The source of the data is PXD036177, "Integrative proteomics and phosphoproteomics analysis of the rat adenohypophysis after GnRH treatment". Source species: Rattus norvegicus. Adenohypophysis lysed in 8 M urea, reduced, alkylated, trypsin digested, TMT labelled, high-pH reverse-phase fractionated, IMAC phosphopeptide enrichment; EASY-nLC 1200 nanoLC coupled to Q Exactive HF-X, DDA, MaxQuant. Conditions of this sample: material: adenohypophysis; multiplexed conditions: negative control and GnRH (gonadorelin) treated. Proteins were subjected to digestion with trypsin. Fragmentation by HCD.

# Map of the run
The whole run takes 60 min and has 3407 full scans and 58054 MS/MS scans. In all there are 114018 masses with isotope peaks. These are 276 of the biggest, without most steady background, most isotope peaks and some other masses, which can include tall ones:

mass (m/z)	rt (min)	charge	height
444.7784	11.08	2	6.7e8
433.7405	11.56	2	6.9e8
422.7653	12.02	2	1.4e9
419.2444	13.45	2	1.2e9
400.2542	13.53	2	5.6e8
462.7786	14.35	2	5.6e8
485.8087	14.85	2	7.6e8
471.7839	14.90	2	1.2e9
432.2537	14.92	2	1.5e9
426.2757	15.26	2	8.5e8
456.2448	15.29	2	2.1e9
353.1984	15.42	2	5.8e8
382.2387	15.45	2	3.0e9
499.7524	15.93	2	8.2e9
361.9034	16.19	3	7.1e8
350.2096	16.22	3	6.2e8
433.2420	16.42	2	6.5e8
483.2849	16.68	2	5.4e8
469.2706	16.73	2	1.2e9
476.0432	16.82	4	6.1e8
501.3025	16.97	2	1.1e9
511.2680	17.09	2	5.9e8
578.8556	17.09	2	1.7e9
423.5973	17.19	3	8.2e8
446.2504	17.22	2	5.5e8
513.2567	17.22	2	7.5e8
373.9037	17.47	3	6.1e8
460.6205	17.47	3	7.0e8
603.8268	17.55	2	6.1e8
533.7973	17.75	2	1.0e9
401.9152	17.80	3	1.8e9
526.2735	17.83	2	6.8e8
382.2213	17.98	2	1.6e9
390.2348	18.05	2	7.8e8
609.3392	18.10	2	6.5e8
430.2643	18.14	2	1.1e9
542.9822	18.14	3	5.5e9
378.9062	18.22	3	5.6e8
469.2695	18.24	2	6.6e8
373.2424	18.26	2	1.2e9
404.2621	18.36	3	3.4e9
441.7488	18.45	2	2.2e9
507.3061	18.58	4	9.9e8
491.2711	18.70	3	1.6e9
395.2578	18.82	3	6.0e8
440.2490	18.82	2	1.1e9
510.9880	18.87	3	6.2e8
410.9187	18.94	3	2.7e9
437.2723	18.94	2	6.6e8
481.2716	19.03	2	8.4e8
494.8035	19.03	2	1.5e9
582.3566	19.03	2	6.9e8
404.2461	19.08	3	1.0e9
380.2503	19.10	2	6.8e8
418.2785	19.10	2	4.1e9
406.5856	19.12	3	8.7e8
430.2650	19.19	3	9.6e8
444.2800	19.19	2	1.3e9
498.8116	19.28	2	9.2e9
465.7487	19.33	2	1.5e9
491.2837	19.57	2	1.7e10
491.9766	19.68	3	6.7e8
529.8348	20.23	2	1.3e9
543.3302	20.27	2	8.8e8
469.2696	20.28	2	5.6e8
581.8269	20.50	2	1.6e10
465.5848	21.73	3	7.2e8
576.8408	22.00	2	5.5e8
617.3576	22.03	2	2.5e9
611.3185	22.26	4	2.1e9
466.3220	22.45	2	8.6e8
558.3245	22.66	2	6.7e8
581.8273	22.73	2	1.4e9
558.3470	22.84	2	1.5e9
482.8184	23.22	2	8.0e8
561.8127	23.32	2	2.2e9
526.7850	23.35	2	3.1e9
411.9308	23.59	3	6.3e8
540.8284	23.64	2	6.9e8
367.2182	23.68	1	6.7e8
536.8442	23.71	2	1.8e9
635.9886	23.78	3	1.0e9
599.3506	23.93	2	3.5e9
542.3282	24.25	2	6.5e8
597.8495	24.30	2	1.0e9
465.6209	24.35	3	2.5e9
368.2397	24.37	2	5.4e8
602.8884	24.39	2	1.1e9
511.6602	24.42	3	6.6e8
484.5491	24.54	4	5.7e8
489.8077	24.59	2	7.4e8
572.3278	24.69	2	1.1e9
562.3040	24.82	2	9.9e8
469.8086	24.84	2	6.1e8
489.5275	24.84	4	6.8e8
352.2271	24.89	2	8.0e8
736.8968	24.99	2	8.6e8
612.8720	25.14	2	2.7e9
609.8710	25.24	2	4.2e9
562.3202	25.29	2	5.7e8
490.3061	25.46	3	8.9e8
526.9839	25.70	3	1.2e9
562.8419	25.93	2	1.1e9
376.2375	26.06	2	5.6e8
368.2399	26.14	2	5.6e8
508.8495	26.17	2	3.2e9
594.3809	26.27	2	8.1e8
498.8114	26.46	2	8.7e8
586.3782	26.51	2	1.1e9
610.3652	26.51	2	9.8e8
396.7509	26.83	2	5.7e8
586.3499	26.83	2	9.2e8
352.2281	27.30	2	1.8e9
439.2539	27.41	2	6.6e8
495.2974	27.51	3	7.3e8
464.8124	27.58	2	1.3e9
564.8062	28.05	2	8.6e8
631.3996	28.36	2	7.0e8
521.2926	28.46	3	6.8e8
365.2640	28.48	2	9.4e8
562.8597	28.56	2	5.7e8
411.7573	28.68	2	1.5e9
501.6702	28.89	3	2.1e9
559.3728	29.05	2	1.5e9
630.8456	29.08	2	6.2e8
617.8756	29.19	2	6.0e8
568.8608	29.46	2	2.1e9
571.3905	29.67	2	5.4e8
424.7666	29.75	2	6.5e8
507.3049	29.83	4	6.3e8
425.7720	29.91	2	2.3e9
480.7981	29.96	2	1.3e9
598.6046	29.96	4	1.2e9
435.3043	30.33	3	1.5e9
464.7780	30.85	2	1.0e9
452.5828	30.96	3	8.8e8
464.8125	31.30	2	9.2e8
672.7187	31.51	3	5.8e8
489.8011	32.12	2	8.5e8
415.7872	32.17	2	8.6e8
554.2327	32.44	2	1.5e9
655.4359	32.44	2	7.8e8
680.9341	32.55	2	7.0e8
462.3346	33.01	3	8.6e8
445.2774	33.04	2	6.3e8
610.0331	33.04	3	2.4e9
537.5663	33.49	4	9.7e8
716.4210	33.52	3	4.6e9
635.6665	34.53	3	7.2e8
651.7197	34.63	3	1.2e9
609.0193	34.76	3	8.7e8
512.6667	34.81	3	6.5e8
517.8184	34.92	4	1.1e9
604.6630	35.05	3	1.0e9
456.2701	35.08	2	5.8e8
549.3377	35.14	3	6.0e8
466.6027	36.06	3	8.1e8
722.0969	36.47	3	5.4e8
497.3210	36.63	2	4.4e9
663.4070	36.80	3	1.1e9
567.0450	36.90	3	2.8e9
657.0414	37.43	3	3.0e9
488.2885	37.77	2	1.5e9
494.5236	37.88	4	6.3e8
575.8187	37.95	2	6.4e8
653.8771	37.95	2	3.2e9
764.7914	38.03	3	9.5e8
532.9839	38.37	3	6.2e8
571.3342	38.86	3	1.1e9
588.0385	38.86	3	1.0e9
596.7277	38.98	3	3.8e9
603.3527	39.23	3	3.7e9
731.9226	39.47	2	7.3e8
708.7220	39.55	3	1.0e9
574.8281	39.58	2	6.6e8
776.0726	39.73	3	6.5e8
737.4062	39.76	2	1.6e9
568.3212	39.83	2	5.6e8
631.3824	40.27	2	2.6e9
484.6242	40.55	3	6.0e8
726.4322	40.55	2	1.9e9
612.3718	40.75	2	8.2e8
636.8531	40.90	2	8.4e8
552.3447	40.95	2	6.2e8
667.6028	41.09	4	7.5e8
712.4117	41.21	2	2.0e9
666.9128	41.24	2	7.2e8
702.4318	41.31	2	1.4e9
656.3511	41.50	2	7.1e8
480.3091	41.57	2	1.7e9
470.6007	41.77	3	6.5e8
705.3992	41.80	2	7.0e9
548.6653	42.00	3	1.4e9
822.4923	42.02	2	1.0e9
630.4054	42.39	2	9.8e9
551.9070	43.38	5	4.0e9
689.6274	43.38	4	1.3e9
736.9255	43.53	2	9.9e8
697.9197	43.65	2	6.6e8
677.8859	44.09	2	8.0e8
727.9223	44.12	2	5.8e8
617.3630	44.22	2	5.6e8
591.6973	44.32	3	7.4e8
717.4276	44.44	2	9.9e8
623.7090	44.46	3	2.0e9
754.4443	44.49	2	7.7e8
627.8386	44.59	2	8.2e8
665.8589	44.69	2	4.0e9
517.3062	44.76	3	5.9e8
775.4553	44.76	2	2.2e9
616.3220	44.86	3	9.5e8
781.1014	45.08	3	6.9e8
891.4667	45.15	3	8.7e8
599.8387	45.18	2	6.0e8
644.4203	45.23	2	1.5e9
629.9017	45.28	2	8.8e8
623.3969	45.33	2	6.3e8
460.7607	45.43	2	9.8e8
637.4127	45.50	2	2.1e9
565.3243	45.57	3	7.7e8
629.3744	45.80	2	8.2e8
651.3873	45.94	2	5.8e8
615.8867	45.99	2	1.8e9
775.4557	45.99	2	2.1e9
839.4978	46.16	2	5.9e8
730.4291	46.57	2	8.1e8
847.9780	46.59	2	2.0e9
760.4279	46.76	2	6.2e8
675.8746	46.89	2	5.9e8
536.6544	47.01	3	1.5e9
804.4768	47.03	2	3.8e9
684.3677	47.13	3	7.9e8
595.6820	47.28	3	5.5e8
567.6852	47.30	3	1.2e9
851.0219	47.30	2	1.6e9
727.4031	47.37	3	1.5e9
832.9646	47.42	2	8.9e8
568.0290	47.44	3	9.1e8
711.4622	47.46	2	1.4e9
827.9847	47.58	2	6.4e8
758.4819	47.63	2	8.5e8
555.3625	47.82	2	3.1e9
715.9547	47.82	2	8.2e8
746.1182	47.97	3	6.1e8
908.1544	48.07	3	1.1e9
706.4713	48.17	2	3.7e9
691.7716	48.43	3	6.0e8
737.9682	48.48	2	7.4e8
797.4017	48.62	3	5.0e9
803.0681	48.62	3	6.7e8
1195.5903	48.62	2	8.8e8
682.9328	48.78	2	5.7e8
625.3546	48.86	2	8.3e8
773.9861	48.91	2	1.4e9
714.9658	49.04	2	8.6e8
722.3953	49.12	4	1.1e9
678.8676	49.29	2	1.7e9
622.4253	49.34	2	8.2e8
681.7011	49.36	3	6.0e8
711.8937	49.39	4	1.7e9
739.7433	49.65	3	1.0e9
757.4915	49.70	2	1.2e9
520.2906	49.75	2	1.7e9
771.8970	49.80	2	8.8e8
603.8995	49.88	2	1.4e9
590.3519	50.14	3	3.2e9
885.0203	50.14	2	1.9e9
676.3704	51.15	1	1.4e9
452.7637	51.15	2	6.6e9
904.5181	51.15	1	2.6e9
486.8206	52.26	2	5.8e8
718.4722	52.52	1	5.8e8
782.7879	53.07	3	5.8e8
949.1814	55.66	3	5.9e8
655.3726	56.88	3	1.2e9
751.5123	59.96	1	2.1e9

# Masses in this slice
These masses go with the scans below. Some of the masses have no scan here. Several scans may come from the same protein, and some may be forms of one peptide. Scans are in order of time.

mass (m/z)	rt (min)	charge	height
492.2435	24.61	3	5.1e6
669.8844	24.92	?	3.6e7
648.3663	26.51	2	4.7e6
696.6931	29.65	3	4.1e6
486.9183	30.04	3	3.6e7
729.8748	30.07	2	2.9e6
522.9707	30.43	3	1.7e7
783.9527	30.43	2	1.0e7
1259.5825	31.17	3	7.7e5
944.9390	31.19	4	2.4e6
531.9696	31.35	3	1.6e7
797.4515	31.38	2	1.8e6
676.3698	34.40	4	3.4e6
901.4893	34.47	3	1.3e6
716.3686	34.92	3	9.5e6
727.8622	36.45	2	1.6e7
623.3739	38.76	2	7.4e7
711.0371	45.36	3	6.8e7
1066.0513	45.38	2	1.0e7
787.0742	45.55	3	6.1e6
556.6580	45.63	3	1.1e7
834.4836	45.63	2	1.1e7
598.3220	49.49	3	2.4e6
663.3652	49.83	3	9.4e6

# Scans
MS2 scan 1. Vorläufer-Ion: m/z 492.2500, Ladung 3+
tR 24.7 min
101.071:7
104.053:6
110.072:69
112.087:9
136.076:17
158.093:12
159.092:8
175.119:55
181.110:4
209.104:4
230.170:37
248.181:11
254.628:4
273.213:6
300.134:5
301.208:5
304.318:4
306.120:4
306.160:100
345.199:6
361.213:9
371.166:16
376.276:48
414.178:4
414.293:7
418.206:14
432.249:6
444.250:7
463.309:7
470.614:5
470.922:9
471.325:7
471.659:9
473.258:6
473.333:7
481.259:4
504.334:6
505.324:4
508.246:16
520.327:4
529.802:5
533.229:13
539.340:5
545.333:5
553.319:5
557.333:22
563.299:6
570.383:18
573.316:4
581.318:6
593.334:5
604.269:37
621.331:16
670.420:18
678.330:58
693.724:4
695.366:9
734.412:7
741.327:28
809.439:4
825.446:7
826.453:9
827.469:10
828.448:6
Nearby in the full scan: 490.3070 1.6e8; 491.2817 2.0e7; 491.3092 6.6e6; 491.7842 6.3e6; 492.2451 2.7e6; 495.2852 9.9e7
Possible sequences: {"(tmt)-MM(ox)LIHADQDR": "98%"}
Annotated peaks:
| m/z | ion |
|---|---|
| 101.07 | Imm-Q |
| 104.05 | Imm-M |
| 110.07 | Imm-H |
| 112.09 | Imm-R-NH3 |
| 158.09 | y(1)-NH3 |
| 175.12 | y(1) |
| 230.17 | whole tag |
| 361.21 | b(1) |
| 371.17 | y(6)^2+ |
| 418.21 | y(3) |
| 444.25 | b(2)-CH4SO |
| 508.25 | b(2) |
| 533.23 | y(4) |
| 557.33 | b(3)-CH4SO |
| 593.33 | a(3) |
| 604.27 | y(5) |
| 621.33 | b(3) |
| 670.42 | b(4)-CH4SO |
| 734.41 | b(4) |
| 741.33 | y(6) |

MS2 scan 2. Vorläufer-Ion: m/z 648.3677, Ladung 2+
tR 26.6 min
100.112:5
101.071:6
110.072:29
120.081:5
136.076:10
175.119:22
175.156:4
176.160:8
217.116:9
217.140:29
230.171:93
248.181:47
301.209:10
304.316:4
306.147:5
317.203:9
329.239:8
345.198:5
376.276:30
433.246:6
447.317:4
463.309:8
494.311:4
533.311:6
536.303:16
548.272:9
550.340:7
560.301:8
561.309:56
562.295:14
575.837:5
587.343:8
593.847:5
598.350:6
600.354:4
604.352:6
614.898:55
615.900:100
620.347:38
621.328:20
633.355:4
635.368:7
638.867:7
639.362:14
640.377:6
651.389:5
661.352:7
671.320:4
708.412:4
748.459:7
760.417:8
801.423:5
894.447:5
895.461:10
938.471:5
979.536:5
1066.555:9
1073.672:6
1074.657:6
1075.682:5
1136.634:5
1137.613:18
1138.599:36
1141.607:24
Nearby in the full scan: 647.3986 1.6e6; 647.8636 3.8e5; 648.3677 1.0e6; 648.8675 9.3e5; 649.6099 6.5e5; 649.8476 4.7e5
Possible sequences: {"(tmt)-SC(cam)ALVC(cam)K(tmt)": "90%"}
Annotated peaks:
| m/z | ion |
|---|---|
| 230.17 | whole tag |
| 317.20 | b(1) |
| 376.28 | y(1) |
| 536.30 | y(2) |
| 548.27 | b(3) |
| 633.36 | a(4) |
| 635.37 | y(3) |
| 639.36 | prec-H2O^2+ |
| 661.35 | b(4) |
| 748.46 | y(4) |
| 760.42 | b(5) |
| 979.54 | y(6) |

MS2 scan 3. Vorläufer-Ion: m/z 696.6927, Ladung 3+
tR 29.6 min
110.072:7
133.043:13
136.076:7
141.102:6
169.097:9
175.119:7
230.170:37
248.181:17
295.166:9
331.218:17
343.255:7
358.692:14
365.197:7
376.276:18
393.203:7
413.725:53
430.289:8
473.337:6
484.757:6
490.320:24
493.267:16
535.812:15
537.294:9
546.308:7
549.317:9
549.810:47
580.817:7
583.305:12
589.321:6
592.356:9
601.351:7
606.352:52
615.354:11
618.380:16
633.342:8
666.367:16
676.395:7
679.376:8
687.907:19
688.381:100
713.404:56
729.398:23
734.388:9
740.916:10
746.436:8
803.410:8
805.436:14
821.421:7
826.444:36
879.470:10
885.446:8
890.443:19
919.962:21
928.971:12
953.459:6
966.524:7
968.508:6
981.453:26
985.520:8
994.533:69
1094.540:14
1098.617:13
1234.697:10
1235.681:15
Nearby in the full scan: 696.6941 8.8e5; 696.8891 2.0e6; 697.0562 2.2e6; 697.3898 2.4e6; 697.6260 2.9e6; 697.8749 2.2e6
Possible sequences: {"(tmt)-SQTSTSC(cam)LPAPPAESVAR": "99%"}
Annotated peaks:
| m/z | ion |
|---|---|
| 133.04 | Imm-C(cam) |
| 175.12 | y(1) |
| 230.17 | whole tag |
| 365.20 | y(7)^2+ |
| 413.73 | y(8)^2+ |
| 546.31 | b(3) |
| 633.34 | b(4) |
| 734.39 | b(5) |
| 803.41 | b(6)-H2O |
| 821.42 | b(6) |
| 826.44 | y(8) |
| 879.47 | y(9)-H2O |
| 953.46 | a(7) |
| 981.45 | b(7) |
| 994.53 | y(10) |
| 1094.54 | b(8) |

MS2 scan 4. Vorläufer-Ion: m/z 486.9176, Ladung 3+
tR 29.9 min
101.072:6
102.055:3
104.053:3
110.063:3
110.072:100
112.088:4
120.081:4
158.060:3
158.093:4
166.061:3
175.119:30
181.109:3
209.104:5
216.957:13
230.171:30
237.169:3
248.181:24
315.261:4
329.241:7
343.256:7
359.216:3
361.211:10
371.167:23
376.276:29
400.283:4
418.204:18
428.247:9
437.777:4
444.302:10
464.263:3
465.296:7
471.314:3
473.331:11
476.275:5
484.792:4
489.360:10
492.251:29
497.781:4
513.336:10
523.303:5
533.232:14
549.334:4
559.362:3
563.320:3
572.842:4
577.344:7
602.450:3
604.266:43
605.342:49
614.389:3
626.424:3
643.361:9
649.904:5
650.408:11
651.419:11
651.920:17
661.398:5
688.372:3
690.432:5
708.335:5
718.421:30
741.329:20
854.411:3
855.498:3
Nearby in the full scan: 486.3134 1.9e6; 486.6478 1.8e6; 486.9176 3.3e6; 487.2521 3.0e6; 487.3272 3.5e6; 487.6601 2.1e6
Relative to scan 1, the neutral mass is about 16.00 Da lighter. Shared peaks include scan 1's b(1), y(1), y(3), y(4), y(5), y(6) and y(6)^2+. Moved by the same mass: that scan's b(2) to 492.25, b(3) to 605.34, b(4) to 718.42.
Possible sequences: {"(tmt)-MMLIHADQDR": "99%"}
Annotated peaks:
| m/z | ion |
|---|---|
| 101.07 | Imm-Q |
| 104.05 | Imm-M |
| 110.07 | Imm-H |
| 112.09 | Imm-R-NH3 |
| 158.09 | y(1)-NH3 |
| 175.12 | y(1) |
| 181.11 | int(HA-CO) |
| 209.10 | int(HA) |
| 230.17 | whole tag |
| 361.21 | b(1) |
| 371.17 | y(6)^2+ |
| 418.20 | y(3) |
| 428.25 | b(5)^2+ |
| 492.25 | b(2) |
| 533.23 | y(4) |
| 577.34 | a(3) |
| 604.27 | y(5) |
| 605.34 | b(3) |
| 718.42 | b(4) |
| 741.33 | y(6) |
| 854.41 | y(7) |

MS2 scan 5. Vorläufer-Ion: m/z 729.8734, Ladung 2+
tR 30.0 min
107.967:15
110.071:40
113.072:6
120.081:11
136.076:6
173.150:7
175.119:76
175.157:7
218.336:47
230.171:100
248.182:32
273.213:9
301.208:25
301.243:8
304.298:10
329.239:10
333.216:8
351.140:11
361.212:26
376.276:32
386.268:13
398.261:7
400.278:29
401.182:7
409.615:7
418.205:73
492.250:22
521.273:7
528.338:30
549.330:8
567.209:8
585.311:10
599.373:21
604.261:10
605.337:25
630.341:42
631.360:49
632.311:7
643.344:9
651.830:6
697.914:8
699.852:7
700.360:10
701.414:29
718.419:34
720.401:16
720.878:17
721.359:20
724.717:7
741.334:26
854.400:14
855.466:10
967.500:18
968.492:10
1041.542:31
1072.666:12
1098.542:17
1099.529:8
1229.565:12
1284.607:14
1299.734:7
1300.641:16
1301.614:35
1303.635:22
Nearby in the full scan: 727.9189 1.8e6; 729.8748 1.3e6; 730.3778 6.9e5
The same neutral mass as scan 4, at another charge and at about the same time. Shared peaks include that scan's b(2), b(3), b(4), y(1), y(3), y(5), y(6) and y(7).
Possible sequences: {"(tmt)-MMLIHADQDR": "99%"}
Annotated peaks:
| m/z | ion |
|---|---|
| 110.07 | Imm-H |
| 175.12 | y(1) |
| 230.17 | whole tag |
| 333.22 | a(1) |
| 361.21 | b(1) |
| 401.18 | y(3)-NH3 |
| 418.21 | y(3) |
| 492.25 | b(2) |
| 521.27 | b(7)^2+ |
| 585.31 | b(8)^2+ |
| 604.26 | y(5) |
| 605.34 | b(3) |
| 718.42 | b(4) |
| 720.88 | prec-H2O^2+ |
| 721.36 | prec-NH3^2+ |
| 741.33 | y(6) |
| 854.40 | y(7) |
| 855.47 | b(5) |
| 967.50 | y(8) |
| 1041.54 | b(7) |
| 1098.54 | y(9) |
| 1284.61 | b(9) |

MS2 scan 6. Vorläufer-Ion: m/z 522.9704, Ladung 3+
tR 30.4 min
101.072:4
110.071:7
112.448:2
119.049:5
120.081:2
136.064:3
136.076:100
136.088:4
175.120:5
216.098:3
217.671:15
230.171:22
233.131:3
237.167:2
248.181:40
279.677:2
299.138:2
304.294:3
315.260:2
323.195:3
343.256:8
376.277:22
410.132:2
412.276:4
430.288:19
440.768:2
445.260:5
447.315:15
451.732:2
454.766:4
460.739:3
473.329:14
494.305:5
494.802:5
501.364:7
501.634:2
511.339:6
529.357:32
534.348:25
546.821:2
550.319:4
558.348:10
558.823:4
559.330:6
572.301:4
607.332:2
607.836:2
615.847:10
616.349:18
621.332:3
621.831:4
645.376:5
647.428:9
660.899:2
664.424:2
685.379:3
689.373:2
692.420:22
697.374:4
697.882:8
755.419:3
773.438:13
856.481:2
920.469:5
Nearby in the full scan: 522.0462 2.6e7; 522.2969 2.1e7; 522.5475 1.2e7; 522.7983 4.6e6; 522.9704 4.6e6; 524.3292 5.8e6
Possible sequences: {"(tmt)-QSLSQM(ox)LSAK(tmt)": "99%"}
Annotated peaks:
| m/z | ion |
|---|---|
| 101.07 | Imm-Q |
| 230.17 | whole tag |
| 376.28 | y(1) |
| 430.29 | y(2)-NH3 |
| 445.26 | b(2) |
| 447.32 | y(2) |
| 501.63 | prec-CH4SO^3+ |
| 534.35 | y(3) |
| 558.35 | b(3) |
| 645.38 | b(4) |
| 647.43 | y(4) |
| 755.42 | b(5)-H2O |
| 773.44 | b(5) |
| 920.47 | b(6) |

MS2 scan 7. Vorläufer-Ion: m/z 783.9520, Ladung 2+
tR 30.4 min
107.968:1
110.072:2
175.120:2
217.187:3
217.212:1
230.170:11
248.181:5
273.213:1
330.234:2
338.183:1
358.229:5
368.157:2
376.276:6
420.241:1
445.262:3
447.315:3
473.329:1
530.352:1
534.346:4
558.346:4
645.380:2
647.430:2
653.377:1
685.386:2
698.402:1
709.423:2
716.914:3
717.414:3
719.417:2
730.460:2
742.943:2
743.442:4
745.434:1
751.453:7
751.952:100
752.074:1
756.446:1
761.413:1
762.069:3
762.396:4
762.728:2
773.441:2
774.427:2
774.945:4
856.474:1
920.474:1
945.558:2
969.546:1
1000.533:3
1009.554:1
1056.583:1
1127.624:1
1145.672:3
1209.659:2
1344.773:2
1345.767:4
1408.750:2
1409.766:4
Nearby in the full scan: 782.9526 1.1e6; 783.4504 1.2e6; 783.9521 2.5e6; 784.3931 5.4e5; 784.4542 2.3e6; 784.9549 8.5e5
The same neutral mass as scan 6, at another charge and at about the same time. Shared peaks include that scan's b(3), b(4), b(5), b(6), y(1), y(2), y(3) and y(4).
Possible sequences: {"(tmt)-QSLSQM(ox)LSAK(tmt)": "99%"}
Annotated peaks:
| m/z | ion |
|---|---|
| 230.17 | whole tag |
| 330.23 | a(1) |
| 358.23 | b(1) |
| 376.28 | y(1) |
| 445.26 | b(2) |
| 447.32 | y(2) |
| 530.35 | a(3) |
| 534.35 | y(3) |
| 558.35 | b(3) |
| 645.38 | b(4) |
| 647.43 | y(4) |
| 751.95 | prec-CH4SO^2+ |
| 773.44 | b(5) |
| 774.95 | prec-H2O^2+ |
| 856.47 | b(6)-CH4SO |
| 920.47 | b(6) |
| 945.56 | y(7)-CH4SO |
| 1009.55 | y(7) |
| 1127.62 | b(9)-CH4SO |
| 1145.67 | y(9)-CH4SO |

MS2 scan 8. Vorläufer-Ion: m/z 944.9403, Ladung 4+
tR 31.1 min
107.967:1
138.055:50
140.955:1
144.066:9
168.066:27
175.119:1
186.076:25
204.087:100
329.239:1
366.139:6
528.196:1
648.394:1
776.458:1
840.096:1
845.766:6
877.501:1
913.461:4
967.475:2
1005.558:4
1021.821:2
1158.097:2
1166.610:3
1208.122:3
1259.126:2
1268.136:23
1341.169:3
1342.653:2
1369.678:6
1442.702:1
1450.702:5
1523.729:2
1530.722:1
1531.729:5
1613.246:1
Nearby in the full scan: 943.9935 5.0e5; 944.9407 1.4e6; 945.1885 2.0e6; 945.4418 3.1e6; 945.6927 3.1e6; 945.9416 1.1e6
Possible sequences: {"(tmt)-VFTAQTQPHEEQLN(HexNAc4Hex3Fuc1)GTFR": "90%"}
Annotated peaks:
| m/z | ion |
|---|---|
| 138.06 | HexNAc fragment |
| 144.07 | HexNAc fragment |
| 168.07 | HexNAc-2H2O |
| 175.12 | y(1) |
| 186.08 | HexNAc-H2O |
| 204.09 | HexNAc |
| 329.24 | b(1) |
| 366.14 | HexHexNAc |
| 528.20 | Hex2HexNAc |
| 648.39 | b(4) |
| 776.46 | b(5) |
| 845.77 | Y1^3+ |
| 877.50 | b(6) |
| 913.46 | Y2^3+ |
| 967.48 | Y3^3+ |
| 1005.56 | b(7) |
| 1166.61 | Y0^2+ |
| 1268.14 | Y1^2+ |
| 1341.17 | Y1+Fuc^2+ |
| 1369.68 | Y2^2+ |
| 1442.70 | Y2+Fuc^2+ |
| 1450.70 | Y3^2+ |
| 1531.73 | Y4^2+ |

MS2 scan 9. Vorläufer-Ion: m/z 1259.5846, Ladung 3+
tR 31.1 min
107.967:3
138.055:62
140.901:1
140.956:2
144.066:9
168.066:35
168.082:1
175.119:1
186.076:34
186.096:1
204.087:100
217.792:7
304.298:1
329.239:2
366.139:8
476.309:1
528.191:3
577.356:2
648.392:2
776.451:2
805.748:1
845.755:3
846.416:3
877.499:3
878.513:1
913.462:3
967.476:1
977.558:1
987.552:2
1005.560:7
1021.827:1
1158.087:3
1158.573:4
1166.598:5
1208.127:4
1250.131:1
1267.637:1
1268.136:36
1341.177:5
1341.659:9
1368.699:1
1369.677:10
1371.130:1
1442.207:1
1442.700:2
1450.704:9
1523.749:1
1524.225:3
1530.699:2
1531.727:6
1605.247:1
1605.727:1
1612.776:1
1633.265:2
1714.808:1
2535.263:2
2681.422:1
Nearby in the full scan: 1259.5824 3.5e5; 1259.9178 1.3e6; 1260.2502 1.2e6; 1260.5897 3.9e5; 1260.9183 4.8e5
Possible sequences: {"(tmt)-VFTAQTQPHEEQLN(HexNAc4Hex3Fuc1)GTFR": "90%"}
Annotated peaks:
| m/z | ion |
|---|---|
| 138.06 | HexNAc fragment |
| 144.07 | HexNAc fragment |
| 168.07 | HexNAc-2H2O |
| 175.12 | y(1) |
| 186.08 | HexNAc-H2O |
| 204.09 | HexNAc |
| 329.24 | b(1) |
| 366.14 | HexHexNAc |
| 476.31 | b(2) |
| 528.19 | Hex2HexNAc |
| 577.36 | b(3) |
| 648.39 | b(4) |
| 776.45 | b(5) |
| 845.76 | Y1^3+ |
| 877.50 | b(6) |
| 913.46 | Y2^3+ |
| 967.48 | Y3^3+ |
| 977.56 | a(7) |
| 987.55 | b(7)-H2O |
| 1005.56 | b(7) |
| 1166.60 | Y0^2+ |
| 1268.14 | Y1^2+ |
| 1341.18 | Y1+Fuc^2+ |
| 1369.68 | Y2^2+ |
| 1442.70 | Y2+Fuc^2+ |
| 1450.70 | Y3^2+ |
| 1531.73 | Y4^2+ |
| 2535.26 | Y1 |

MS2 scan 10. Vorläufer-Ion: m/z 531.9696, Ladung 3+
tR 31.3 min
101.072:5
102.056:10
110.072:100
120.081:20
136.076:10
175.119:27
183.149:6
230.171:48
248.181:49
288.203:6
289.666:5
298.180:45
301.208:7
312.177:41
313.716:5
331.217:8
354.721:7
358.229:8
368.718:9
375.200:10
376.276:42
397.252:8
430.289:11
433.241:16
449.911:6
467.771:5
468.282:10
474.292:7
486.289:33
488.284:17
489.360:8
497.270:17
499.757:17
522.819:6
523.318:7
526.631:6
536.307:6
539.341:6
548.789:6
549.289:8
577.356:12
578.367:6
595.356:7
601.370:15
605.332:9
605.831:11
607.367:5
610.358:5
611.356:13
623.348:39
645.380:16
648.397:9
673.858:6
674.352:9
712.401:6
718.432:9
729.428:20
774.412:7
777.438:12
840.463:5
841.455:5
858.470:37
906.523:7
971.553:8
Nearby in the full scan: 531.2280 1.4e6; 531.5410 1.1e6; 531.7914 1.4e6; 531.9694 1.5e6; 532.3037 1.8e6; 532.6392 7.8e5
Possible sequences: {"(tmt)-QQHIEQLLAER": "99%"}
Annotated peaks:
| m/z | ion |
|---|---|
| 101.07 | Imm-Q |
| 102.06 | Imm-E |
| 110.07 | Imm-H |
| 175.12 | y(1) |
| 230.17 | whole tag |
| 312.18 | b(3)^2+ |
| 358.23 | b(1) |
| 368.72 | b(4)^2+ |
| 375.20 | y(3) |
| 433.24 | b(5)^2+ |
| 468.28 | b(2)-H2O |
| 486.29 | b(2) |
| 488.28 | y(4) |
| 497.27 | b(6)^2+ |
| 595.36 | a(3) |
| 601.37 | y(5) |
| 605.33 | b(3)-H2O |
| 610.36 | b(8)^2+ |
| 623.35 | b(3) |
| 712.40 | y(6)-NH3 |
| 729.43 | y(6) |
| 840.46 | y(7)-H2O |
| 858.47 | y(7) |
| 971.55 | y(8) |

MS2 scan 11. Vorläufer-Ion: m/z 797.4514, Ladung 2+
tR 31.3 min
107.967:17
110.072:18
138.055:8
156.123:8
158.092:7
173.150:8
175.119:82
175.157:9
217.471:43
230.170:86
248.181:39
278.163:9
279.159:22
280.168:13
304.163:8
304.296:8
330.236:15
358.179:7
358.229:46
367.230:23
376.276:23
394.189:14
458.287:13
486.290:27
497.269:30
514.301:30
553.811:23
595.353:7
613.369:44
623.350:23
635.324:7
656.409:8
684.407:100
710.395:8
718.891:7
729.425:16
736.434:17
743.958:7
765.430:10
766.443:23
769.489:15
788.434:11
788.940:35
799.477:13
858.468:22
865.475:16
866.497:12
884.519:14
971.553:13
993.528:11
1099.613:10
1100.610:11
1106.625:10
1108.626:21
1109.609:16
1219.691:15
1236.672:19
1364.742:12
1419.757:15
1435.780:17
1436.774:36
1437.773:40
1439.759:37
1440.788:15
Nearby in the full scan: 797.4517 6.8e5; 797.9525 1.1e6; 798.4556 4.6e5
The same neutral mass as scan 10, in a different charge state and at about the same time. Recurring here: scan 10's b(1), b(2), b(3), b(6)^2+, y(1), y(6), y(7) and y(8).
Possible sequences: {"(tmt)-QQHIEQLLAER": "99%"}
Annotated peaks:
| m/z | ion |
|---|---|
| 110.07 | Imm-H |
| 158.09 | y(1)-NH3 |
| 175.12 | y(1) |
| 230.17 | whole tag |
| 304.16 | y(2) |
| 330.24 | a(1) |
| 358.18 | y(3)-NH3 |
| 358.23 | b(1) |
| 458.29 | a(2) |
| 486.29 | b(2) |
| 497.27 | b(6)^2+ |
| 553.81 | b(7)^2+ |
| 595.35 | a(3) |
| 623.35 | b(3) |
| 710.40 | b(10)^2+ |
| 729.43 | y(6) |
| 736.43 | b(4) |
| 788.43 | prec-H2O^2+ |
| 788.94 | prec-NH3^2+ |
| 858.47 | y(7) |
| 865.48 | b(5) |
| 971.55 | y(8) |
| 993.53 | b(6) |
| 1106.63 | b(7) |
| 1108.63 | y(9) |
| 1219.69 | b(8) |
| 1236.67 | y(10) |

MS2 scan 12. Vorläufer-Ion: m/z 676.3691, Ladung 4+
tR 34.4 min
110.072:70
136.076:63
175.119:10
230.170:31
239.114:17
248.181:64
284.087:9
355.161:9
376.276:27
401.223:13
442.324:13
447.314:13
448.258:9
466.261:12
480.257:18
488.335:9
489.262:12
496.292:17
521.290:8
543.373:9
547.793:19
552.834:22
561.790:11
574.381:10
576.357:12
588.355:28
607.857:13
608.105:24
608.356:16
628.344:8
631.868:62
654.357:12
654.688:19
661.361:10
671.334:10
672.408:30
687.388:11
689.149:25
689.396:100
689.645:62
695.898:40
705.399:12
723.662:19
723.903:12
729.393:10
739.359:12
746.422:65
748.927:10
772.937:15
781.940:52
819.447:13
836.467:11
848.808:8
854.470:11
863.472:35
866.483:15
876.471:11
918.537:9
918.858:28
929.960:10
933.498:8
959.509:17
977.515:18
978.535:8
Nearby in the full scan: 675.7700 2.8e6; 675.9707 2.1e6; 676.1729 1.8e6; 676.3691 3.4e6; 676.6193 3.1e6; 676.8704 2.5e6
Possible sequences: {"(tmt)-LVTEM(ox)GTYATQSALSSSRPTK(tmt)": "99%"}
Annotated peaks:
| m/z | ion |
|---|---|
| 136.08 | Imm-Y |
| 230.17 | whole tag |
| 376.28 | y(1) |
| 442.32 | b(2) |
| 496.29 | y(7)^2+ |
| 543.37 | b(3) |
| 552.83 | y(8)^2+ |
| 574.38 | y(3) |
| 588.36 | y(9)^2+ |
| 631.87 | y(10)^2+ |
| 672.41 | b(4) |
| 687.39 | y(11)-NH3^2+ |
| 695.90 | y(11)^2+ |
| 746.42 | y(12)^2+ |
| 772.94 | y(13)-H2O^2+ |
| 781.94 | y(13)^2+ |
| 819.45 | b(5) |
| 854.47 | y(14)-H2O^2+ |
| 863.47 | y(14)^2+ |
| 876.47 | b(6) |
| 933.50 | y(16)-H2O^2+ |
| 959.51 | b(7)-H2O |
| 977.52 | b(7) |

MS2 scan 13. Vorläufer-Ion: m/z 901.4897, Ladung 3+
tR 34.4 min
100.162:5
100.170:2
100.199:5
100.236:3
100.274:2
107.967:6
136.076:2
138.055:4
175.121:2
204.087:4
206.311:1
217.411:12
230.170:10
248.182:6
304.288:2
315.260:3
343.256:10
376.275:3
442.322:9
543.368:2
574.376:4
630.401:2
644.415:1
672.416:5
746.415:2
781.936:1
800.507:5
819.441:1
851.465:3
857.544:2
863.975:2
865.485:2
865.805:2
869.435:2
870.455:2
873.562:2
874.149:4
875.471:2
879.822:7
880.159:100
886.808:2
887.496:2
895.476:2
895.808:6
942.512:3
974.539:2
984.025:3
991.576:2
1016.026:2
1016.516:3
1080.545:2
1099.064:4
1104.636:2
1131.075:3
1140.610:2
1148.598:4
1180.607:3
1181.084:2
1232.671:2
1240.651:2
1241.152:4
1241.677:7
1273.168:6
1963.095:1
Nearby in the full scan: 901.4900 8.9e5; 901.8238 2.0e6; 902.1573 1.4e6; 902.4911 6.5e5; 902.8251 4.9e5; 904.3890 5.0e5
The same neutral mass as scan 12, in a different charge state and at about the same time. Recurring here: that scan's b(2), b(3), b(4), b(5), y(1), y(3), y(12)^2+ and y(13)^2+.
Possible sequences: {"(tmt)-LVTEM(ox)GTYATQSALSSSRPTK(tmt)": "99%"}
Annotated peaks:
| m/z | ion |
|---|---|
| 136.08 | Imm-Y |
| 230.17 | whole tag |
| 315.26 | a(1) |
| 343.26 | b(1) |
| 376.28 | y(1) |
| 442.32 | b(2) |
| 543.37 | b(3) |
| 574.38 | y(3) |
| 644.42 | a(4) |
| 672.42 | b(4) |
| 746.42 | y(12)^2+ |
| 781.94 | y(13)^2+ |
| 819.44 | b(5) |
| 880.16 | prec-CH4SO^3+ |
| 895.48 | prec-H2O^3+ |
| 895.81 | prec-NH3^3+ |
| 942.51 | y(16)^2+ |
| 974.54 | y(7)-NH3 |
| 984.03 | y(17)-CH4SO^2+ |
| 991.58 | y(7) |
| 1016.03 | y(17)^2+ |
| 1080.55 | y(18)^2+ |
| 1099.06 | y(19)-CH4SO^2+ |
| 1104.64 | y(8) |
| 1131.08 | y(19)^2+ |
| 1148.60 | y(20)-CH4SO^2+ |
| 1180.61 | y(20)^2+ |

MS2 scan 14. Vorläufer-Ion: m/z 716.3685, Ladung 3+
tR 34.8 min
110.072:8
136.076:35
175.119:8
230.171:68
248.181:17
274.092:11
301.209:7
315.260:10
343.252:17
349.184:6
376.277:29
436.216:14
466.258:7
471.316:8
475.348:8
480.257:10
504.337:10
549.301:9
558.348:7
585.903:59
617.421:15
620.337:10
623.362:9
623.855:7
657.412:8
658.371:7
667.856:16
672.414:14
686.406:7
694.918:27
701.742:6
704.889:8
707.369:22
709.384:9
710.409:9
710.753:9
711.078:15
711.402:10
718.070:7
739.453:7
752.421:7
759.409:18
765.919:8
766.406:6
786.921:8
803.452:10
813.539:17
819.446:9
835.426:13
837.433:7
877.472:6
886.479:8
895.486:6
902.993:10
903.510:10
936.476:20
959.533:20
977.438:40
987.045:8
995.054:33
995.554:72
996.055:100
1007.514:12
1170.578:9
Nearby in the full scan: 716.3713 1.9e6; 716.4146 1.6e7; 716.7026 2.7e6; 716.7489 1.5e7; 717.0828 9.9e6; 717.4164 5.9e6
Compared with scan 13, this peptide measures about 555.36 Da lighter. Shared peaks include scan 13's b(1), b(4) and b(5). Shifted by that mass: that scan's y(7) to 436.22 (y(4) here).
Possible sequences: {"(tmt)-LVTEM(ox)GTYATQSALSSSR": "99%"}
Annotated peaks:
| m/z | ion |
|---|---|
| 136.08 | Imm-Y |
| 175.12 | y(1) |
| 230.17 | whole tag |
| 315.26 | a(1) |
| 343.25 | b(1) |
| 349.18 | y(3) |
| 436.22 | y(4) |
| 549.30 | y(5) |
| 620.34 | y(6) |
| 672.41 | b(4) |
| 707.37 | y(7) |
| 819.45 | b(5) |
| 835.43 | y(8) |
| 936.48 | y(9) |
| 1007.51 | y(10) |
| 1170.58 | y(11) |

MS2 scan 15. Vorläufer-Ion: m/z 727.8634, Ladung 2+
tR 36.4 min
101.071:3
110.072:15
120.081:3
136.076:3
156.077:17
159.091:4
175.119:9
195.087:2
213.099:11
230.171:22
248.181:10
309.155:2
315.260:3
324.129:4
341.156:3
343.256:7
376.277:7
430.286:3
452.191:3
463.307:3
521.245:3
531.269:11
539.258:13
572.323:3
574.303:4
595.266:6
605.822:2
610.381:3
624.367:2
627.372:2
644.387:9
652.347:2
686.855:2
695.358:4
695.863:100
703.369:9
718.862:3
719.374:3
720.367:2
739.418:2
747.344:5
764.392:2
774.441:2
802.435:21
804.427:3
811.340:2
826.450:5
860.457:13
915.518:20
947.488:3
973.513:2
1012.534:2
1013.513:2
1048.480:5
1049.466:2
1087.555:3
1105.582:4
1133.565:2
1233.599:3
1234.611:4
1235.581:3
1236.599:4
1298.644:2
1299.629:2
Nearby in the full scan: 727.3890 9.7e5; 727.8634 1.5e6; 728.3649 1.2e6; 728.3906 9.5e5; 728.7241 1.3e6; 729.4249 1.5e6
Possible sequences: {"(tmt)-LSVDTDSWM(ox)R": "90%"}
Annotated peaks:
| m/z | ion |
|---|---|
| 159.09 | Imm-W |
| 175.12 | y(1) |
| 230.17 | whole tag |
| 315.26 | a(1) |
| 343.26 | b(1) |
| 430.29 | b(2) |
| 531.27 | y(4)-CH4SO |
| 595.27 | y(4) |
| 644.39 | b(4) |
| 695.86 | prec-CH4SO^2+ |
| 718.86 | prec-H2O^2+ |
| 747.34 | y(6)-CH4SO |
| 811.34 | y(6) |
| 860.46 | b(6) |
| 947.49 | b(7) |
| 1133.57 | b(8) |

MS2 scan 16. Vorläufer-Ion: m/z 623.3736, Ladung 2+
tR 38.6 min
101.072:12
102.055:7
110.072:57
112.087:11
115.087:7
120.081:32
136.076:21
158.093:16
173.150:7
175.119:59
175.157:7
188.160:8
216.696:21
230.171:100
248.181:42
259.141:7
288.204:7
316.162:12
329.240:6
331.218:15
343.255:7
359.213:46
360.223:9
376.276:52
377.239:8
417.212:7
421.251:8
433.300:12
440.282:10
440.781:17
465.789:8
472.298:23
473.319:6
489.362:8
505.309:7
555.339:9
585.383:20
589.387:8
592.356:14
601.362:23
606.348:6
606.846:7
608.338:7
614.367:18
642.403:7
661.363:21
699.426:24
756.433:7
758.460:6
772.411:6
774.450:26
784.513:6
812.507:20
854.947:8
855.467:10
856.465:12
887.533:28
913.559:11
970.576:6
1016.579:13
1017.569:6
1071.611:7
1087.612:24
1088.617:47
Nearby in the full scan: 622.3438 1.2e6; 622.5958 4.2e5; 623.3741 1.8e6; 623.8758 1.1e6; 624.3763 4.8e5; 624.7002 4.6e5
Possible sequences: {"(tmt)-EILGGLTGTR": "99%"}
Annotated peaks:
| m/z | ion |
|---|---|
| 102.06 | Imm-E |
| 112.09 | Imm-R-NH3 |
| 158.09 | y(1)-NH3 |
| 175.12 | y(1) |
| 230.17 | whole tag |
| 259.14 | y(2)-NH3 |
| 316.16 | y(3)-NH3 |
| 331.22 | a(1) |
| 359.21 | b(1) |
| 417.21 | y(4)-NH3 |
| 472.30 | b(2) |
| 585.38 | b(3) |
| 614.37 | prec-H2O^2+ |
| 642.40 | b(4) |
| 661.36 | y(7) |
| 699.43 | b(5) |
| 756.43 | y(8)-H2O |
| 774.45 | y(8) |
| 784.51 | a(6) |
| 812.51 | b(6) |
| 887.53 | y(9) |
| 913.56 | b(7) |
| 970.58 | b(8) |

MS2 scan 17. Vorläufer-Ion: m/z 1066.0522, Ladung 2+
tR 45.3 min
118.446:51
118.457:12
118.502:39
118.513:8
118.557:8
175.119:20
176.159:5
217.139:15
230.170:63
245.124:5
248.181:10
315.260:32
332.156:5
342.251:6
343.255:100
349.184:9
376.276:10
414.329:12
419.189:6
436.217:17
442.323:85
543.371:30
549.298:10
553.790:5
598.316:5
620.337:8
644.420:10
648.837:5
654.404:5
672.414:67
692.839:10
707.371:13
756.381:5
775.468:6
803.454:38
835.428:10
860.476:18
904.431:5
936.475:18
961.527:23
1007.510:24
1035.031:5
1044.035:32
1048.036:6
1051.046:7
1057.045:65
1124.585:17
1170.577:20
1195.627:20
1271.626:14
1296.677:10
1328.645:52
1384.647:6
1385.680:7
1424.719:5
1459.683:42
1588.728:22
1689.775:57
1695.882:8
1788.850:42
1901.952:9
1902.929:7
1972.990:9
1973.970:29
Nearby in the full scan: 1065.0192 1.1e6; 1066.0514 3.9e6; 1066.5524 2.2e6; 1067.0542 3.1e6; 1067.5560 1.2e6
Against scan 14, this peptide measures about 15.99 Da lighter. Recurring here: that scan's y(4), y(5), y(6), y(7), y(8), y(9), y(10) and y(11). Moved by the same mass: scan 14's b(5) to 803.45.
Possible sequences: {"(tmt)-LVTEMGTYATQSALSSSR": "99%"}
Annotated peaks:
| m/z | ion |
|---|---|
| 175.12 | y(1) |
| 230.17 | whole tag |
| 245.12 | y(2)-NH3 |
| 315.26 | a(1) |
| 332.16 | y(3)-NH3 |
| 343.26 | b(1) |
| 349.18 | y(3) |
| 414.33 | a(2) |
| 419.19 | y(4)-NH3 |
| 436.22 | y(4) |
| 442.32 | b(2) |
| 543.37 | b(3) |
| 549.30 | y(5) |
| 620.34 | y(6) |
| 644.42 | a(4) |
| 654.40 | b(4)-H2O |
| 672.41 | b(4) |
| 707.37 | y(7) |
| 803.45 | b(5) |
| 835.43 | y(8) |
| 860.48 | b(6) |
| 936.48 | y(9) |
| 961.53 | b(7) |
| 1007.51 | y(10) |
| 1057.05 | prec-H2O^2+ |
| 1124.59 | b(8) |
| 1170.58 | y(11) |
| 1195.63 | b(9) |
| 1271.63 | y(12) |
| 1296.68 | b(10) |
| 1328.65 | y(13) |
| 1424.72 | b(11) |
| 1459.68 | y(14) |
| 1588.73 | y(15) |
| 1689.78 | y(16) |
| 1695.88 | b(14) |
| 1788.85 | y(17) |

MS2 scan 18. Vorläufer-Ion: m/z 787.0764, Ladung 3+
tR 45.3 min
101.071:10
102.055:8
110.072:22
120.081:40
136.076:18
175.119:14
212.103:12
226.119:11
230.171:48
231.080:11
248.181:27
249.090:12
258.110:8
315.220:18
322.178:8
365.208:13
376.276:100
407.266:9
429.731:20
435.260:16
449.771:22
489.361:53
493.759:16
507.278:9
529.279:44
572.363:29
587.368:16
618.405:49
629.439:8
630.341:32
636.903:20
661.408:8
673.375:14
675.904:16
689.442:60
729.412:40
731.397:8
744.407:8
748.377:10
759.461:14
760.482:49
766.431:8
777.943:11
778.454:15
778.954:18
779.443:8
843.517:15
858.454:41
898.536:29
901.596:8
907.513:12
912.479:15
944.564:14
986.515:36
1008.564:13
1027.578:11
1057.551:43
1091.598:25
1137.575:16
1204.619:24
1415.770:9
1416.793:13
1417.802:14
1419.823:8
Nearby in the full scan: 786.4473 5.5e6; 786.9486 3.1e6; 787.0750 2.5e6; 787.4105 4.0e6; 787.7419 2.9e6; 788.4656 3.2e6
Possible sequences: {"(tmt)-NATNVEQAFM(ox)TM(ox)AAEIK(tmt)": "99%"}
Annotated peaks:
| m/z | ion |
|---|---|
| 101.07 | Imm-Q |
| 102.06 | Imm-E |
| 120.08 | Imm-F |
| 230.17 | whole tag |
| 231.08 | int(M(ox)T-H2O) |
| 249.09 | int(M(ox)T) |
| 258.11 | int(EQ) |
| 376.28 | y(1) |
| 489.36 | y(2) |
| 618.41 | y(3) |
| 630.34 | b(4) |
| 689.44 | y(4) |
| 729.41 | b(5) |
| 760.48 | y(5) |
| 843.52 | y(6)-CH4SO |
| 858.45 | b(6) |
| 907.51 | y(6) |
| 944.56 | y(7)-CH4SO |
| 986.52 | b(7) |
| 1008.56 | y(7) |
| 1057.55 | b(8) |
| 1091.60 | y(8)-CH4SO |
| 1204.62 | b(9) |

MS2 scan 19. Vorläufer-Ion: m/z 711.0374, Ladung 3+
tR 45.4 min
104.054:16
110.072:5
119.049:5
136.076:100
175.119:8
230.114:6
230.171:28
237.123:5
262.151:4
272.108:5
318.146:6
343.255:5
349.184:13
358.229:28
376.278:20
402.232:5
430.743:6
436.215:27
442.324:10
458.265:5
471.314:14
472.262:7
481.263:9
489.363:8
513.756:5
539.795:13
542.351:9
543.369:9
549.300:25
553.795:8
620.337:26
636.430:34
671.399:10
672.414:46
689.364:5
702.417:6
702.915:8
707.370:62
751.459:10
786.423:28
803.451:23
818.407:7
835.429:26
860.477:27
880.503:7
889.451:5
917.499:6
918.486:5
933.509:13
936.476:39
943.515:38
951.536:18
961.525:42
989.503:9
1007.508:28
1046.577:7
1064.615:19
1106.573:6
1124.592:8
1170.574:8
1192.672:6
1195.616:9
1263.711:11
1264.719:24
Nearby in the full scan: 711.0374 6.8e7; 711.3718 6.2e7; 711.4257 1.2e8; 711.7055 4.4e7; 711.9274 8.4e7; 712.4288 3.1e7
The same neutral mass as scan 17, in a different charge state and at about the same time. Shared peaks include that scan's y(4), y(5), y(6), y(7), y(8), y(9), y(10) and y(11).
Possible sequences: {"(tmt)-LVTEMGTYATQSALSSSR": "99%"}
Annotated peaks:
| m/z | ion |
|---|---|
| 104.05 | Imm-M |
| 136.08 | Imm-Y |
| 175.12 | y(1) |
| 230.11 | int(TQ) |
| 230.17 | whole tag |
| 262.15 | y(2) |
| 343.26 | b(1) |
| 349.18 | y(3) |
| 436.22 | y(4) |
| 442.32 | b(2) |
| 543.37 | b(3) |
| 549.30 | y(5) |
| 620.34 | y(6) |
| 672.41 | b(4) |
| 689.36 | y(7)-H2O |
| 707.37 | y(7) |
| 803.45 | b(5) |
| 818.41 | y(8)-NH3 |
| 835.43 | y(8) |
| 860.48 | b(6) |
| 936.48 | y(9) |
| 943.52 | b(7)-H2O |
| 961.53 | b(7) |
| 989.50 | y(10)-H2O |
| 1007.51 | y(10) |
| 1106.57 | b(8)-H2O |
| 1124.59 | b(8) |
| 1170.57 | y(11) |
| 1195.62 | b(9) |

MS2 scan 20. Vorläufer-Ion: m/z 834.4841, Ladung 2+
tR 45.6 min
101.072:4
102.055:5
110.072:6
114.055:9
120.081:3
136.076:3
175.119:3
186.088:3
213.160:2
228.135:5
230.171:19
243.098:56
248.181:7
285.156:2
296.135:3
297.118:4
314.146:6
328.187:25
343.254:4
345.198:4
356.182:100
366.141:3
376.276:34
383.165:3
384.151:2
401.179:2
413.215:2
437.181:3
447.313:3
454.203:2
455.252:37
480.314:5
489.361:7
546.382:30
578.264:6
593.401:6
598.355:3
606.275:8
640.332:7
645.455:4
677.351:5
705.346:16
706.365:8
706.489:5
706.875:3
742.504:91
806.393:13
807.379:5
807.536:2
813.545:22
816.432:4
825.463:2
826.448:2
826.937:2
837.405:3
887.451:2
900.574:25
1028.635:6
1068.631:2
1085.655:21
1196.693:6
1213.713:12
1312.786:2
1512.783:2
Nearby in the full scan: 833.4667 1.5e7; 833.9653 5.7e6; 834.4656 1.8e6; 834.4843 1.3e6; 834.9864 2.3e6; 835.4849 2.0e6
Possible sequences: {"(ac)-AELVQGQSAPVGLK(tmt)": "99%"}
Annotated peaks:
| m/z | ion |
|---|---|
| 101.07 | Imm-Q |
| 102.06 | Imm-E |
| 114.06 | b(1) |
| 186.09 | int(QG) |
| 213.16 | int(LV) |
| 228.14 | int(VQ) |
| 230.17 | whole tag |
| 243.10 | b(2) |
| 285.16 | int(VQG) |
| 314.15 | int(QGQ) |
| 328.19 | a(3) |
| 356.18 | b(3) |
| 376.28 | y(1) |
| 401.18 | int(QGQS) |
| 413.22 | int(VQGQ) |
| 455.25 | b(4) |
| 489.36 | y(2) |
| 546.38 | y(3) |
| 598.36 | y(10)-H2O^2+ |
| 640.33 | b(6) |
| 645.46 | y(4) |
| 742.50 | y(5) |
| 813.55 | y(6) |
| 837.41 | b(8)-H2O |
| 900.57 | y(7) |
| 1028.64 | y(8) |
| 1068.63 | y(9)-NH3 |
| 1085.66 | y(9) |
| 1196.69 | y(10)-NH3 |
| 1213.71 | y(10) |
| 1312.79 | y(11) |

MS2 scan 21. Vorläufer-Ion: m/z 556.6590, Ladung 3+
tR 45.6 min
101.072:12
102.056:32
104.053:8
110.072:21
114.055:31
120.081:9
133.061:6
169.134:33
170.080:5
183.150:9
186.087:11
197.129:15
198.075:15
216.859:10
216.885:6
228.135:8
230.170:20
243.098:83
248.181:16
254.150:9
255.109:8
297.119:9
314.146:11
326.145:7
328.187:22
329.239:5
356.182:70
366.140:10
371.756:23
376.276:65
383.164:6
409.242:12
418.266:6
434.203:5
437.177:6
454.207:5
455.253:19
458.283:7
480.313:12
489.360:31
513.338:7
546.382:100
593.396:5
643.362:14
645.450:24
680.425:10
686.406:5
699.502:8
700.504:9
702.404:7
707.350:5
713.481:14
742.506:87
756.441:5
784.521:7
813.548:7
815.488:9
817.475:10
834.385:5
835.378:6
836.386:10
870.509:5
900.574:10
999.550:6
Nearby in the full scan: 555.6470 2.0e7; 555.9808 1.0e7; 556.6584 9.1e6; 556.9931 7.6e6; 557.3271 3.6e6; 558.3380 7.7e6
The same neutral mass as scan 20, in a different charge state and at about the same time. The peaks in common include scan 20's b(4), y(1), y(2), y(3), y(4), y(5), y(6) and y(7).
Possible sequences: {"(ac)-AELVQGQSAPVGLK(tmt)": "99%"}
Annotated peaks:
| m/z | ion |
|---|---|
| 101.07 | Imm-Q |
| 102.06 | Imm-E |
| 114.06 | b(1) |
| 169.13 | int(PV-CO) |
| 186.09 | int(QG) |
| 197.13 | int(PV) |
| 228.14 | int(VQ) |
| 230.17 | whole tag |
| 243.10 | b(2) |
| 254.15 | int(PVG) |
| 314.15 | int(QGQ) |
| 328.19 | a(3) |
| 356.18 | b(3) |
| 371.76 | y(5)^2+ |
| 376.28 | y(1) |
| 455.25 | b(4) |
| 489.36 | y(2) |
| 546.38 | y(3) |
| 645.45 | y(4) |
| 742.51 | y(5) |
| 813.55 | y(6) |
| 900.57 | y(7) |

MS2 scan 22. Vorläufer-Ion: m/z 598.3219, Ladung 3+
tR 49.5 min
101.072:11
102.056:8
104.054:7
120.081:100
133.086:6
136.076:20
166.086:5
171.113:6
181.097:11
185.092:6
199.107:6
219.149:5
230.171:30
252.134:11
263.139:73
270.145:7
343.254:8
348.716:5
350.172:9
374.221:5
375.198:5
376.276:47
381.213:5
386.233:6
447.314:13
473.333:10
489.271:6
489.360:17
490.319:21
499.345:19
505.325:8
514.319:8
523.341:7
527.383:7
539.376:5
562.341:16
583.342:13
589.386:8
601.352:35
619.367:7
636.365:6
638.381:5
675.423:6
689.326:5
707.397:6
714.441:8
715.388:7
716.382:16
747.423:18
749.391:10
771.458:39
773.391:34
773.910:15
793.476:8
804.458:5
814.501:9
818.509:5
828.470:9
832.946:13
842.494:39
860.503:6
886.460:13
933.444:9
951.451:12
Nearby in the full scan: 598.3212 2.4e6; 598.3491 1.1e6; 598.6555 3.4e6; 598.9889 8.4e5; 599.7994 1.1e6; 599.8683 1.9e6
Possible sequences: {"(tmt)-VGGASLGAPTAFGQSPF": "99%"}
Annotated peaks:
| m/z | ion |
|---|---|
| 101.07 | Imm-Q |
| 120.08 | Imm-F |
| 166.09 | y(1) |
| 230.17 | whole tag |
| 252.13 | int(APT-H2O) |
| 263.14 | y(2) |
| 270.15 | int(APT) |
| 350.17 | y(3) |
| 514.32 | b(4) |
| 583.34 | b(5)-H2O |
| 601.35 | b(5) |
| 714.44 | b(6) |
| 771.46 | b(7) |
| 814.50 | a(8) |
| 842.49 | b(8) |
| 933.44 | y(9)-H2O |
| 951.45 | y(9) |

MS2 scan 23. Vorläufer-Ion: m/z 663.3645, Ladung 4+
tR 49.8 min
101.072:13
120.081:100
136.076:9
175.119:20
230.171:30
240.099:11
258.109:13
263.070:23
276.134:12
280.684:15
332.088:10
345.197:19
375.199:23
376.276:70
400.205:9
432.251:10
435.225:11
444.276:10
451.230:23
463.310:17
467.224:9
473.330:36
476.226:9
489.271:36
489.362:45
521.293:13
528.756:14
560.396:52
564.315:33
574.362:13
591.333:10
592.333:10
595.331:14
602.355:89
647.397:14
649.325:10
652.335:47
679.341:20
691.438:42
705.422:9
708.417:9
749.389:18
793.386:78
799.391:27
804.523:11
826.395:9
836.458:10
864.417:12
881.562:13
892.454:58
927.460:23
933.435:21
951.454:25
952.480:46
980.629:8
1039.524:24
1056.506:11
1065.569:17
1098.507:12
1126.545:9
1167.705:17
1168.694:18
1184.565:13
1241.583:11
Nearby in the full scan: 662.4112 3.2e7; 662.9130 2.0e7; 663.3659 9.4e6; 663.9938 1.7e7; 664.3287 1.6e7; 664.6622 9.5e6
Possible sequences: {"(tmt)-TTYLEDLPPLPEYELSPSK(tmt)": "90%"}
Annotated peaks:
| m/z | ion |
|---|---|
| 136.08 | Imm-Y |
| 230.17 | whole tag |
| 280.68 | y(3)^2+ |
| 376.28 | y(1) |
| 463.31 | y(2) |
| 595.33 | b(3) |
| 647.40 | y(4) |
| 708.42 | b(4) |
| 952.48 | b(6) |
| 1065.57 | b(7) |
Apparently also in the isolation window: (tmt)-YGAMFQEQLMALK(tmt) (3+), giving y(2) 489.36, b(3) 521.29, y(3) 560.40, b(4) 652.34, y(4) 691.44, y(5) 804.52, b(6) 927.46, b(7) 1056.51, b(8) 1184.57

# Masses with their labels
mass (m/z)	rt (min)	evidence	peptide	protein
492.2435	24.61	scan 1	(tmt)-MM(ox)LIHADQDR	Copb1
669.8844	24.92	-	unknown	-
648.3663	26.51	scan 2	(tmt)-SC(cam)ALVC(cam)K(tmt)	Fbxo45
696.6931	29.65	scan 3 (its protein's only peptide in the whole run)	(tmt)-SQTSTSC(cam)LPAPPAESVAR	Apbb1 (rests on one peptide)
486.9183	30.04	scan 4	(tmt)-MMLIHADQDR	Copb1
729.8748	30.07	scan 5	(tmt)-MMLIHADQDR	Copb1
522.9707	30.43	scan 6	(tmt)-QSLSQM(ox)LSAK(tmt)	Copb1
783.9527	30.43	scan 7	(tmt)-QSLSQM(ox)LSAK(tmt)	Copb1
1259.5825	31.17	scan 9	(tmt)-VFTAQTQPHEEQLN(HexNAc4Hex3Fuc1)GTFR	Ig gamma-2C chain C region (P20762)
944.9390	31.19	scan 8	(tmt)-VFTAQTQPHEEQLN(HexNAc4Hex3Fuc1)GTFR	Ig gamma-2C chain C region (P20762)
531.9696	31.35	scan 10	(tmt)-QQHIEQLLAER	Clip1 (or a close relative)
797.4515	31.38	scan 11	(tmt)-QQHIEQLLAER	Clip1 (or a close relative)
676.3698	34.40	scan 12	(tmt)-LVTEM(ox)GTYATQSALSSSRPTK(tmt)	Copb1
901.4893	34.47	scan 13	(tmt)-LVTEM(ox)GTYATQSALSSSRPTK(tmt)	Copb1
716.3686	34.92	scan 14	(tmt)-LVTEM(ox)GTYATQSALSSSR	Copb1
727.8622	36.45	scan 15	(tmt)-LSVDTDSWM(ox)R	Ig gamma-2C chain C region (P20762)
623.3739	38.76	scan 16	(tmt)-EILGGLTGTR	Fubp3
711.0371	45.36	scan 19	(tmt)-LVTEMGTYATQSALSSSR	Copb1
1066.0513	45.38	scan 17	(tmt)-LVTEMGTYATQSALSSSR	Copb1
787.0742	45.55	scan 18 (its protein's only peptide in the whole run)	(tmt)-NATNVEQAFM(ox)TM(ox)AAEIK(tmt)	Rab1b (rests on one peptide)
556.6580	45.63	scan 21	(ac)-AELVQGQSAPVGLK(tmt)	Fubp3
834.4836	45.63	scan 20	(ac)-AELVQGQSAPVGLK(tmt)	Fubp3
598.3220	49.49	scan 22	(tmt)-VGGASLGAPTAFGQSPF	Fubp3
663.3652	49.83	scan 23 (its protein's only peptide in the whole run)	(tmt)-TTYLEDLPPLPEYELSPSK(tmt)	Grsf1 (rests on one peptide)

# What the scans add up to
- Scans 1, 4, 5, 6, 7, 12, 13, 14, 17 and 19: 4 peptides of Coatomer subunit beta (Copb1, P23514). These scans cover residues 195-204, 514-534 and 637-646 of its 953 residues.
- Scans 8, 9 and 15: 2 peptides of Ig gamma-2C chain C region (P20762). These scans cover residues 166-183 and 292-301 of its 329 residues.
- Scans 16, 20, 21 and 22: 3 peptides of Far upstream element binding protein 3 (Fubp3, G3V829). These scans cover residues 2-15, 328-337 and 425-441 of its 575 residues.